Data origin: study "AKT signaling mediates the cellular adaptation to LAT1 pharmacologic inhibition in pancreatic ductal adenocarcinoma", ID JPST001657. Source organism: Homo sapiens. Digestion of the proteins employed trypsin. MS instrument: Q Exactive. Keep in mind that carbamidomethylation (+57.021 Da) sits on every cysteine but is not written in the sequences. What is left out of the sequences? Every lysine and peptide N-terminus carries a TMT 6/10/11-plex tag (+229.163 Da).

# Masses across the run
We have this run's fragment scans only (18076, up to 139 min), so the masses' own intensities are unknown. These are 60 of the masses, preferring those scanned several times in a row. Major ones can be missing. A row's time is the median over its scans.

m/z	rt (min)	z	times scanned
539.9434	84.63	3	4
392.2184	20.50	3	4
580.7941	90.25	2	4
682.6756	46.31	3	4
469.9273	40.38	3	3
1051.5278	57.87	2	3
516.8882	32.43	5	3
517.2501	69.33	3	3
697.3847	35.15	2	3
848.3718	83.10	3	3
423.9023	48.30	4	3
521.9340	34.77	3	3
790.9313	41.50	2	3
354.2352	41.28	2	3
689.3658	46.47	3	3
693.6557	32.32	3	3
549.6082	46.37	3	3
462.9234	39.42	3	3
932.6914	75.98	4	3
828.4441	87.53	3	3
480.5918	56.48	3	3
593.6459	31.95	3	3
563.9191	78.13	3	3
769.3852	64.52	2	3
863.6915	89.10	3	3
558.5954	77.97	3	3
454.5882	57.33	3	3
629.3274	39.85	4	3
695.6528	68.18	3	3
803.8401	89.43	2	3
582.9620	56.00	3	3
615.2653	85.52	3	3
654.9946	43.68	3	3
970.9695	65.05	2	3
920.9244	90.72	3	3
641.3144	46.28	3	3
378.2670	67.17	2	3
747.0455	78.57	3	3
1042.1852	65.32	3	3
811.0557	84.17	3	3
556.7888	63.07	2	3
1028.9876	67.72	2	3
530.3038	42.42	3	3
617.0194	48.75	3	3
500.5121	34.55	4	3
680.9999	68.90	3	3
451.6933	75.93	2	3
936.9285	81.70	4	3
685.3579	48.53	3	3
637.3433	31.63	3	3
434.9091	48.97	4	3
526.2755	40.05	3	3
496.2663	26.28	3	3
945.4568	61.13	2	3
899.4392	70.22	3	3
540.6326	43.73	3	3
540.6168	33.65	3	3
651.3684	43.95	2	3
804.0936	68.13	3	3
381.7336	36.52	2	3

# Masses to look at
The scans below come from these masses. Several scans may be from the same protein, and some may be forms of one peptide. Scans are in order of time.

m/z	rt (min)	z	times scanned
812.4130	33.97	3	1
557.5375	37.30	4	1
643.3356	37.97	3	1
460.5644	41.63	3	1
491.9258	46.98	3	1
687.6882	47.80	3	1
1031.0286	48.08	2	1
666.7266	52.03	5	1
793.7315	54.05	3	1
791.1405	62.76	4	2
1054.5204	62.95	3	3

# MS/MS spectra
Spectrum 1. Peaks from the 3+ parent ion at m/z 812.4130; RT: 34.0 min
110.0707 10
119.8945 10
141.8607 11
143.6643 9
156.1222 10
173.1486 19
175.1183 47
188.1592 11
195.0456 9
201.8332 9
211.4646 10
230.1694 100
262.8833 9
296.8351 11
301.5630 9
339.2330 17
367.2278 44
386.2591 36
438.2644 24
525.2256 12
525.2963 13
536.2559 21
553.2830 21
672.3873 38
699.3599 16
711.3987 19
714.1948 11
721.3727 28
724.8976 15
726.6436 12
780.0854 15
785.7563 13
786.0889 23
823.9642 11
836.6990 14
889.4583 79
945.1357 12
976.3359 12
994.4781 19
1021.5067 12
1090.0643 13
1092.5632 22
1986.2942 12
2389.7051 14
Sequence: HASSSPES[+79.9663]PKPAPAPGSHR
Conf.: good
From: Serine/arginine repetitive matrix protein 2 (SRRM2, Q9UQ35)
Annotation: 110.0707 immonium H; 175.1183 y_1; 230.1694 cleaved tag; 339.2330 a_1; 367.2278 b_1; 438.2644 b_2; 525.2963 b_3; 536.2559 y_5-17; 553.2830 y_5; 672.3873 y_11^2; 699.3599 b_5; 721.3727 y_7; 724.8976 b_10-98^2; 889.4583 y_9; 994.4781 b_8-98

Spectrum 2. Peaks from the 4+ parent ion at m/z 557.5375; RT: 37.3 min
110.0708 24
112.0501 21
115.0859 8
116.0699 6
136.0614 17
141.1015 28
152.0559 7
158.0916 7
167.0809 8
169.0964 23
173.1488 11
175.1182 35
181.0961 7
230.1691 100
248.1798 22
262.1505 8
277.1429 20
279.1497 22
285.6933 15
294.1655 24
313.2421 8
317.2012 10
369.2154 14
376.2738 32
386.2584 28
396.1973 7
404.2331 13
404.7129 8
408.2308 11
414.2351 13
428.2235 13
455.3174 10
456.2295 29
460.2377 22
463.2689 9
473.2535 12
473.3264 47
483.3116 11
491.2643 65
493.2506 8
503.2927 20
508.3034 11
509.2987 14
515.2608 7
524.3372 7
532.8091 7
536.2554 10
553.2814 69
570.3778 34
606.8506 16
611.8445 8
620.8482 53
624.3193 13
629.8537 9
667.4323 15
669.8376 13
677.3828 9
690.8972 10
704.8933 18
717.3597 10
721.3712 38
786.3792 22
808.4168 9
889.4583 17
Against scan 1, this peptide measures about 208.10 Da lighter. Recurring here: that scan's y_1, y_5, y_7 and y_9. Moved by the same mass: that scan's b_3 to 317.2012 (b_1 here), b_5 to 491.2643 (b_3 here).
Sequence: SSSPES[+79.9663]PKPAPAPGSHR
Conf.: firm
From: Serine/arginine repetitive matrix protein 2 (SRRM2, Q9UQ35)
Annotation: 110.0708 immonium H; 158.0916 y_1-17; 175.1182 y_1; 230.1691 cleaved tag; 277.1429 y_5^2; 294.1655 y_2-18; 317.2012 b_1; 404.2331 b_2; 456.2295 y_4; 463.2689 a_3; 473.2535 b_3-18; 491.2643 b_3; 536.2554 y_5-17; 553.2814 y_5; 620.8482 b_8-98^2; 624.3193 y_6; 669.8376 b_8^2; 704.8933 b_10-98^2; 717.3597 b_5; 721.3712 y_7; 786.3792 b_6-98; 889.4583 y_9

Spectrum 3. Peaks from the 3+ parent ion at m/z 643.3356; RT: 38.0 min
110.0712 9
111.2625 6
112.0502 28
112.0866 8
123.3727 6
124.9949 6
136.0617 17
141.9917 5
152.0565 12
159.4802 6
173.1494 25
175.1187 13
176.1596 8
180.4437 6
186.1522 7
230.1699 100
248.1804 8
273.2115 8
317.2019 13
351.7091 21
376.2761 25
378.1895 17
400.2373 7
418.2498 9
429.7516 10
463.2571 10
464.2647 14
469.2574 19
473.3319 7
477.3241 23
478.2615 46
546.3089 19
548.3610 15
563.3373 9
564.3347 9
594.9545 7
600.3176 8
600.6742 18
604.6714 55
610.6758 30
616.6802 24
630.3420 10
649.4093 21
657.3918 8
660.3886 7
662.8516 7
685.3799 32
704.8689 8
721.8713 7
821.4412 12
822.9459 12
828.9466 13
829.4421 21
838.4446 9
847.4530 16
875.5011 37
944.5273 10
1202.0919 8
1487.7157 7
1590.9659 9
Sequence: STQRPSS[+79.9663]PETATK
Conf.: good
From: Serine/arginine repetitive matrix protein 2 (SRRM2, Q9UQ35)
Annotation: 112.0866 immonium R-17; 230.1699 cleaved tag; 317.2019 b_1; 351.7091 b_4^2; 376.2761 y_1; 400.2373 b_5^2; 418.2498 b_2; 477.3241 y_2; 478.2615 b_7-98^2; 546.3089 b_3; 548.3610 y_3; 610.6758 parent-98^3; 649.4093 y_4; 685.3799 b_4-17; 875.5011 y_6; 944.5273 y_7-98

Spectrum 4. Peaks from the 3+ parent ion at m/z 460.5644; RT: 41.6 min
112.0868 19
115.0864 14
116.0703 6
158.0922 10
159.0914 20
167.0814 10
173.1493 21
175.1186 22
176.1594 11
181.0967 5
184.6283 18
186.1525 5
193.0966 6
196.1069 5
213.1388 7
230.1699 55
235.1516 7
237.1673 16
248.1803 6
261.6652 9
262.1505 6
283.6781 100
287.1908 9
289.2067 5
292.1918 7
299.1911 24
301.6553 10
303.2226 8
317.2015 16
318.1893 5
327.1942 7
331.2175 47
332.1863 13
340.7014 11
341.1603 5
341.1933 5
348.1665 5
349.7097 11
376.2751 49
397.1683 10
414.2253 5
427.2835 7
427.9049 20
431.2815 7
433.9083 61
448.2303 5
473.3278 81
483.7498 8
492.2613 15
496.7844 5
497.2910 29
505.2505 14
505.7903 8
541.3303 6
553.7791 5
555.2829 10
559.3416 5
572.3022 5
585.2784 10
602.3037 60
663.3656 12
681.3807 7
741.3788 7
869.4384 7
Sequence: S[+79.9663]PQRPGWSR
Conf.: firm
From: Serine/arginine repetitive matrix protein 2 (SRRM2, Q9UQ35)
Annotation: 112.0868 immonium R-17; 158.0922 y_1-17; 159.0914 immonium W; 175.1186 y_1; 230.1699 cleaved tag; 262.1505 y_2; 301.6553 y_5^2; 340.7014 b_4-98^2; 341.1603 PGW internal; 397.1683 b_1; 427.9049 parent-98^3; 448.2303 y_3; 483.7498 y_8-17^2; 492.2613 y_8^2; 505.2505 y_4; 585.2784 y_5-17; 602.3037 y_5; 741.3788 y_6-17; 869.4384 y_7-17

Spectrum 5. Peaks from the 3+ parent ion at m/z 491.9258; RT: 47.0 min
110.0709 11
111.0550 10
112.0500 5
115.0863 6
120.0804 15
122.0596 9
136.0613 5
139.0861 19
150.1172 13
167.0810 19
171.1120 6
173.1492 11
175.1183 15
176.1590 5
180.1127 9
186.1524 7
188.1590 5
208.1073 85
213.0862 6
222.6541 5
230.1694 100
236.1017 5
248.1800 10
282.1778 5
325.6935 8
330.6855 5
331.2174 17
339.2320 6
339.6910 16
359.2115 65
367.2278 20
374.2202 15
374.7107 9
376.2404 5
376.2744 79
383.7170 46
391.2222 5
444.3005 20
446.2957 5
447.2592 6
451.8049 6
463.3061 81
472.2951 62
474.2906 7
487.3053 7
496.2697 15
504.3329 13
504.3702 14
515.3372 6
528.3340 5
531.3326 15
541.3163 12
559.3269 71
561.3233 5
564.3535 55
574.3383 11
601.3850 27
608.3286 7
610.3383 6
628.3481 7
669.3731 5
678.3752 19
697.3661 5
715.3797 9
Sequence: EISSS[+79.9663]PTSK
Conf.: good
Other possibilities: EISS[+79.9663]SPTSK (speculative)
From: Serine/arginine repetitive matrix protein 2 (SRRM2, Q9UQ35)
Annotation (best match): 230.1694 cleaved tag; 331.2174 a_1; 359.2115 b_1; 376.2744 y_1; 444.3005 a_2; 463.3061 y_2; 472.2951 b_2; 531.3326 a_3; 541.3163 b_3-18; 559.3269 b_3; 564.3535 y_3; 628.3481 b_4-18; 715.3797 b_5-98

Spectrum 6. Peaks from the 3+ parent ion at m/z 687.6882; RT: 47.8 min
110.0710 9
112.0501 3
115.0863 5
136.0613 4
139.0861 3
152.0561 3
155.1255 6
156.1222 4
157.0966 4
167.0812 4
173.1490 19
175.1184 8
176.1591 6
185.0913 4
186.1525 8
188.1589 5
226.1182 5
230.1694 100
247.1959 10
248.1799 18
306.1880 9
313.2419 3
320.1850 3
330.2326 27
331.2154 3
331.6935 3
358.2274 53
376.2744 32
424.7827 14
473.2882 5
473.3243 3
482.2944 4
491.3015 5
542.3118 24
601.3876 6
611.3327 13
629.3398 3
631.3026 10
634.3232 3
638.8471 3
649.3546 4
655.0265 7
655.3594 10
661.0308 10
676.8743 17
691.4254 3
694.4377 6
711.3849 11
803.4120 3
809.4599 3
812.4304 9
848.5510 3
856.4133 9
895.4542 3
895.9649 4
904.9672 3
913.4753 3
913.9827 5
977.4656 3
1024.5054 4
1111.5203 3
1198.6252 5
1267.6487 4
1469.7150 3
Sequence: QPSS[+79.9663]PYEDKDK
Conf.: firm
From: Serine/arginine repetitive matrix protein 2 (SRRM2, Q9UQ35)
Annotation: 230.1694 cleaved tag; 330.2326 a_1; 358.2274 b_1; 376.2744 y_1; 424.7827 y_3^2; 473.2882 y_2-18; 482.2944 y_4^2; 491.3015 y_2; 542.3118 b_3; 611.3327 b_4-98; 655.0265 parent-98^3; 655.3594 parent-98^3+i; 676.8743 y_7^2; 711.3849 y_8-98^2; 848.5510 y_3

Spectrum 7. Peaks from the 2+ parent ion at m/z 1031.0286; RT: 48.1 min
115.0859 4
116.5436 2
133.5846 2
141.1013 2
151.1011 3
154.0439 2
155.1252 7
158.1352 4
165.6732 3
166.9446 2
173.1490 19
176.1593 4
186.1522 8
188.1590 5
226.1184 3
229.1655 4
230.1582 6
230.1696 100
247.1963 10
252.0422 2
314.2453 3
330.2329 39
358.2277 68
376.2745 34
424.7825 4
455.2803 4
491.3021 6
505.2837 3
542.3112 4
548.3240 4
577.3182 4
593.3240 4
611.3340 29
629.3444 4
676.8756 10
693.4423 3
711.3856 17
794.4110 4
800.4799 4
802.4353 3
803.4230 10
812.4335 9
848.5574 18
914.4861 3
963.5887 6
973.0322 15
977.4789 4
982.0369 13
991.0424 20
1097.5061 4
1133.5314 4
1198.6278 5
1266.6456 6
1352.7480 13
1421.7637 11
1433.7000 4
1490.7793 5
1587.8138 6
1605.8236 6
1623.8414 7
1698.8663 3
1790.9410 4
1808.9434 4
Same neutral mass as scan 6, in a different charge state and at about the same time. The peaks in common include that scan's b_1, b_3, y_1, y_2, y_3 and y_7^2.
Sequence: QPSS[+79.9663]PYEDKDK
Conf.: firm
From: Serine/arginine repetitive matrix protein 2 (SRRM2, Q9UQ35)
Annotation: 230.1696 cleaved tag; 330.2329 a_1; 358.2277 b_1; 376.2745 y_1; 455.2803 b_2; 491.3021 y_2; 542.3112 b_3; 611.3340 b_4-98; 676.8756 y_7^2; 711.3856 y_8-98^2; 794.4110 b_10-98^2; 803.4230 y_10-98^2; 848.5574 y_3; 963.5887 y_4; 977.4789 PYEDKD internal; 982.0369 parent-98^2; 1352.7480 y_7; 1421.7637 y_8-98; 1587.8138 b_10-98

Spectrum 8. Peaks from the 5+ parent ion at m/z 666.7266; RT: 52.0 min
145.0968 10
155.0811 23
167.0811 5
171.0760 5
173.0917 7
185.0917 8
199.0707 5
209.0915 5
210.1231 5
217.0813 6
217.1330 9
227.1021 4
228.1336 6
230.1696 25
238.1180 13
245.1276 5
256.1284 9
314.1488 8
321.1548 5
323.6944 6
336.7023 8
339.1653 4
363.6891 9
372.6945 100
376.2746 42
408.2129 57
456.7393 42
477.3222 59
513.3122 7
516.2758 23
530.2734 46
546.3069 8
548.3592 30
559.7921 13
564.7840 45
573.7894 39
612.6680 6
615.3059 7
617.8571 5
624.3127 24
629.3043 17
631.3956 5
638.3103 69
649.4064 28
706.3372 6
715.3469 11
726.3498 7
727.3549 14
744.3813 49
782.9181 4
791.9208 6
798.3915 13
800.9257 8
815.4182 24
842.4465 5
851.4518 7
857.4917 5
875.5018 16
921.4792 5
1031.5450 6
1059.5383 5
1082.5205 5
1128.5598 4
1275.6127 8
Relative to scan 3, the neutral mass is about 1401.61 Da heavier. Recurring here: scan 3's y_1, y_2, y_3, y_4 and y_6.
Sequence: RGEGDAPFSEPGTTSTQRPSS[+79.9663]PETATK
Conf.: fair
Other possibilities: RGEGDAPFSEPGTTSTQRPS[+79.9663]SPETATK (speculative); RGEGDAPFSEPGTTS[+79.9663]TQRPSSPETATK (speculative); RGEGDAPFSEPGTTST[+79.9663]QRPSSPETATK (speculative)
From: Serine/arginine repetitive matrix protein 2 (SRRM2, Q9UQ35)
Annotation (best match): 145.0968 TA-28 internal; 155.0811 PG internal; 167.0811 PS-18 internal; 173.0917 TA internal; 185.0917 PS internal; 199.0707 SE-18 internal; 209.0915 EP-18 internal; 217.0813 SE internal; 217.1330 PF-28 internal; 227.1021 EP internal; 230.1696 cleaved tag; 238.1180 PGT-18 internal; 245.1276 PF internal; 256.1284 PGT internal; 363.6891 b_5-18^2; 372.6945 b_5^2; 376.2746 y_1; 408.2129 b_6^2; 456.7393 b_7^2; 477.3222 y_2; 516.2758 y_8-98^2; 530.2734 b_8^2; 548.3592 y_3; 564.7840 b_9-18^2; 573.7894 b_9^2; 629.3043 b_10-18^2; 631.3956 y_4-18; 638.3103 b_10^2; 649.4064 y_4; 706.3372 b_12-18^2; 715.3469 b_12^2; 727.3549 b_5-17; 744.3813 b_5; 798.3915 b_6-17; 800.9257 y_13-98^2; 815.4182 b_6; 851.4518 y_14-98^2; 857.4917 y_6-18; 875.5018 y_6; 1031.5450 y_8-98; 1059.5383 b_8; 1128.5598 b_9-18; 1275.6127 b_10

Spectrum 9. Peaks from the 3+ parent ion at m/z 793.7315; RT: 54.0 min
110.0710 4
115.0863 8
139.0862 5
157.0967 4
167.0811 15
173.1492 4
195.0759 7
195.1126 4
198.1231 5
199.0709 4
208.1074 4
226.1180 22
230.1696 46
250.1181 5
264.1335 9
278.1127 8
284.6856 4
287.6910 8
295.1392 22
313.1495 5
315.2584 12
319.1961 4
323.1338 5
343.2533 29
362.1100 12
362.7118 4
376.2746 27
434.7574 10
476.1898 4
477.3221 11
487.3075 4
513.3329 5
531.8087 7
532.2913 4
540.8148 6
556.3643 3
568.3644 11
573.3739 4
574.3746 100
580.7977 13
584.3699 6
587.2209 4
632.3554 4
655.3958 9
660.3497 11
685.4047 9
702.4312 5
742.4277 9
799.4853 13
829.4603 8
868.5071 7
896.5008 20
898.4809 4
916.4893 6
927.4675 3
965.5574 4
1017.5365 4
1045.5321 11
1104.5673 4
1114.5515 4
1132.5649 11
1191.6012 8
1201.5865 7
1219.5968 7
Sequence: LPQSSSSESSPPS[+79.9663]PQPTK
Conf.: firm
From: Serine/arginine repetitive matrix protein 2 (SRRM2, Q9UQ35)
Annotation: 195.1126 PP internal; 198.1231 PQ-28 internal; 226.1180 PQ internal; 230.1696 cleaved tag; 287.6910 y_3^2; 295.1392 PQS-18 internal; 313.1495 PQS internal; 315.2584 a_1; 343.2533 b_1; 362.1100 PPS[+79.9663] internal; 376.2746 y_1; 434.7574 y_6-98^2; 477.3221 y_2; 531.8087 y_8-98^2; 556.3643 y_3-18; 568.3644 b_3; 574.3746 y_3; 580.7977 y_8^2; 587.2209 PPS[+79.9663]PQ internal; 655.3958 b_4; 685.4047 y_4-17; 702.4312 y_4; 742.4277 b_5; 799.4853 y_5; 829.4603 b_6; 868.5071 y_6-98; 898.4809 b_7-18; 916.4893 b_7; 965.5574 y_7-98; 1017.5365 a_8; 1045.5321 b_8; 1104.5673 a_9; 1114.5515 b_9-18; 1132.5649 b_9; 1191.6012 a_10; 1201.5865 b_10-18; 1219.5968 b_10

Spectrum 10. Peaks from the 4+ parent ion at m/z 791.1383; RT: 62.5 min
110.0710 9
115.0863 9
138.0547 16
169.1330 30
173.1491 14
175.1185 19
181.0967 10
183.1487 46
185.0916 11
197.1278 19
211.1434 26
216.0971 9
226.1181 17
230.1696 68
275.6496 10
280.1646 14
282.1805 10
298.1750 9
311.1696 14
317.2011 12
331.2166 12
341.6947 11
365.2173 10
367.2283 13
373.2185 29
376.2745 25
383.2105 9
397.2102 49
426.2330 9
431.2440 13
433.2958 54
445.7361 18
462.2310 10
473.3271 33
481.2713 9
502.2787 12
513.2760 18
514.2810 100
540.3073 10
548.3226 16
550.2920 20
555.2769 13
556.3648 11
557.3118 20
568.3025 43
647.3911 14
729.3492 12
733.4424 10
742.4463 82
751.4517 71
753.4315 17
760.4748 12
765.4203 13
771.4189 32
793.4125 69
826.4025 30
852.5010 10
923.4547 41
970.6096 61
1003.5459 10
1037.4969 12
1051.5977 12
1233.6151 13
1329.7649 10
Sequence: HGGSPQPLATTPLSQEPVNPPSEAS[+79.9663]PTR
Conf.: firm
From: Serine/arginine repetitive matrix protein 2 (SRRM2, Q9UQ35)
Annotation: 110.0710 immonium H; 175.1185 y_1; 230.1696 cleaved tag; 275.6496 b_4-18^2; 280.1646 PLS-18 internal; 282.1805 PLA internal; 298.1750 PLS internal; 311.1696 PVN internal; 367.2283 b_1; 373.2185 y_3; 397.2102 b_6^2; 426.2330 PLSQ internal; 445.7361 b_7^2; 462.2310 y_9-98^2; 481.2713 b_3; 502.2787 b_8^2; 513.2760 y_5-98; 540.3073 a_4; 550.2920 b_4-18; 555.2769 PLSQE internal; 568.3025 b_4; 729.3492 y_7-98; 765.4203 a_6; 793.4125 b_6; 826.4025 y_8-98; 923.4547 y_9-98; 1003.5459 b_8; 1037.4969 y_10-98; 1233.6151 y_12-98

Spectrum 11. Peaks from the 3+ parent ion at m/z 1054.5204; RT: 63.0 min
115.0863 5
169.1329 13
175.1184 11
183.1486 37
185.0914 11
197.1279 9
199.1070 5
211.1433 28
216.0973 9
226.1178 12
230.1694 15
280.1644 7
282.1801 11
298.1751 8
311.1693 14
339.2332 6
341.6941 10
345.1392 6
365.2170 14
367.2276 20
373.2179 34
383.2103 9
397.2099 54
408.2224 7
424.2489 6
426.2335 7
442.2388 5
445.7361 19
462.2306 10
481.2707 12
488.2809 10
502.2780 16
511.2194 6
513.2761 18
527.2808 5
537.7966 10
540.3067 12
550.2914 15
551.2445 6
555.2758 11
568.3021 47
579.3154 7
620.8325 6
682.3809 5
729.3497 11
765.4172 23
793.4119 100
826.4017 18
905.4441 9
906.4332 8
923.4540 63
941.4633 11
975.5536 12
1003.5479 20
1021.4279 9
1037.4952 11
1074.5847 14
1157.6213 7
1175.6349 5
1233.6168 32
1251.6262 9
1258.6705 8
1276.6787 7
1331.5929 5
Same neutral mass as scan 10, at another charge and at about the same time. The peaks in common include that scan's b_4, b_6, b_6^2, b_7^2, b_8, b_8^2, y_1 and y_3.
Sequence: HGGSPQPLATTPLSQEPVNPPSEAS[+79.9663]PTR
Conf.: firm
From: Serine/arginine repetitive matrix protein 2 (SRRM2, Q9UQ35)
Annotation: 169.1329 PV-28 internal; 175.1184 y_1; 183.1486 PL-28 internal; 185.0914 SP internal; 197.1279 PV internal; 199.1070 TP internal; 211.1433 PL internal; 216.0973 SQ internal; 226.1178 PQ internal; 230.1694 cleaved tag; 280.1644 PLS-18 internal; 282.1801 PLA internal; 298.1751 PLS internal; 311.1693 PVN internal; 339.2332 a_1; 345.1392 SQE internal; 367.2276 b_1; 373.2179 y_3; 397.2099 b_6^2; 408.2224 PVNP internal; 424.2489 b_2; 426.2335 PLSQ internal; 442.2388 y_4-98; 445.7361 b_7^2; 462.2306 y_9-98^2; 481.2707 b_3; 502.2780 b_8^2; 511.2194 y_9^2; 513.2761 y_5-98; 537.7966 b_9^2; 540.3067 a_4; 550.2914 b_4-18; 555.2758 PLSQE internal; 568.3021 b_4; 579.3154 b_10-18^2; 729.3497 y_7-98; 765.4172 a_6; 793.4119 b_6; 826.4017 y_8-98; 923.4540 y_9-98; 975.5536 a_8; 1003.5479 b_8; 1021.4279 y_9; 1037.4952 y_10-98; 1074.5847 b_9; 1157.6213 b_10-18; 1175.6349 b_10; 1233.6168 y_12-98; 1258.6705 b_11-18; 1276.6787 b_11; 1331.5929 y_12

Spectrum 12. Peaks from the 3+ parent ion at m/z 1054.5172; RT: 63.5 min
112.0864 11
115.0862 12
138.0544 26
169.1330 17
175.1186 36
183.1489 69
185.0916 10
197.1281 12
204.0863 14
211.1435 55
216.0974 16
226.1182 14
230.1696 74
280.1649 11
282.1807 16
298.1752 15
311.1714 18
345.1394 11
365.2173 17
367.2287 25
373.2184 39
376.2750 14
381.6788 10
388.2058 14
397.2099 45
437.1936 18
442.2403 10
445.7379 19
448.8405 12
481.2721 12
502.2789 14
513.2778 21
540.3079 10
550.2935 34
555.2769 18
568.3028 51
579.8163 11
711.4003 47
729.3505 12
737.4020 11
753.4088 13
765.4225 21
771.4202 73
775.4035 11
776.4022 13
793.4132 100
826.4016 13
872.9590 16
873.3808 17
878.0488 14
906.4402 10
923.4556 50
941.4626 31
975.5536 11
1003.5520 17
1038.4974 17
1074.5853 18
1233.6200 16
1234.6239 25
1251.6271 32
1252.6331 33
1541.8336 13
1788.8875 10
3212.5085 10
Same neutral mass as scan 10, at another charge. Recurring here: scan 10's b_4, b_6, b_6^2, b_7^2, b_8, b_8^2, y_1 and y_3.
Sequence: HGGSPQPLATTPLSQEPVNPPSEAS[+79.9663]PTR
Conf.: firm
From: Serine/arginine repetitive matrix protein 2 (SRRM2, Q9UQ35)
Annotation: 112.0864 immonium R-17; 175.1186 y_1; 230.1696 cleaved tag; 280.1649 PLS-18 internal; 282.1807 PLA internal; 298.1752 PLS internal; 311.1714 PVN internal; 345.1394 SQE internal; 367.2287 b_1; 373.2184 y_3; 388.2058 b_6-18^2; 397.2099 b_6^2; 442.2403 y_4-98; 445.7379 b_7^2; 481.2721 b_3; 502.2789 b_8^2; 513.2778 y_5-98; 540.3079 a_4; 550.2935 b_4-18; 555.2769 PLSQE internal; 568.3028 b_4; 729.3505 y_7-98; 765.4225 a_6; 775.4035 b_6-18; 793.4132 b_6; 826.4016 y_8-98; 923.4556 y_9-98; 975.5536 a_8; 1003.5520 b_8; 1074.5853 b_9; 1233.6200 y_12-98

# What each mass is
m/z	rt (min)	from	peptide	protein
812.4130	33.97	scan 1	HASSSPES[+79.9663]PKPAPAPGSHR	SRRM2
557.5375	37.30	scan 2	SSSPES[+79.9663]PKPAPAPGSHR	SRRM2
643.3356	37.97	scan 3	STQRPSS[+79.9663]PETATK	SRRM2
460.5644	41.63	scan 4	S[+79.9663]PQRPGWSR	SRRM2
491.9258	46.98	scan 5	EISSS[+79.9663]PTSK (site uncertain)	SRRM2
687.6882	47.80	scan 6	QPSS[+79.9663]PYEDKDK	SRRM2
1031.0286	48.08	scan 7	QPSS[+79.9663]PYEDKDK	SRRM2
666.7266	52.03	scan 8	RGEGDAPFSEPGTTSTQRPSS[+79.9663]PETATK (site uncertain)	SRRM2
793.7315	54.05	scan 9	LPQSSSSESSPPS[+79.9663]PQPTK	SRRM2
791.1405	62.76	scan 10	HGGSPQPLATTPLSQEPVNPPSEAS[+79.9663]PTR	SRRM2
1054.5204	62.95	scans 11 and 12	HGGSPQPLATTPLSQEPVNPPSEAS[+79.9663]PTR	SRRM2

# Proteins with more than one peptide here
- Scans 1, 2, 3, 4, 5, 6, 7, 8, 9, 10, 11 and 12: 9 peptides of Serine/arginine repetitive matrix protein 2 (SRRM2, Q9UQ35). These scans cover residues 303-340, 374-401, 412-429, 433-460 and 536-544 of its 2752 residues.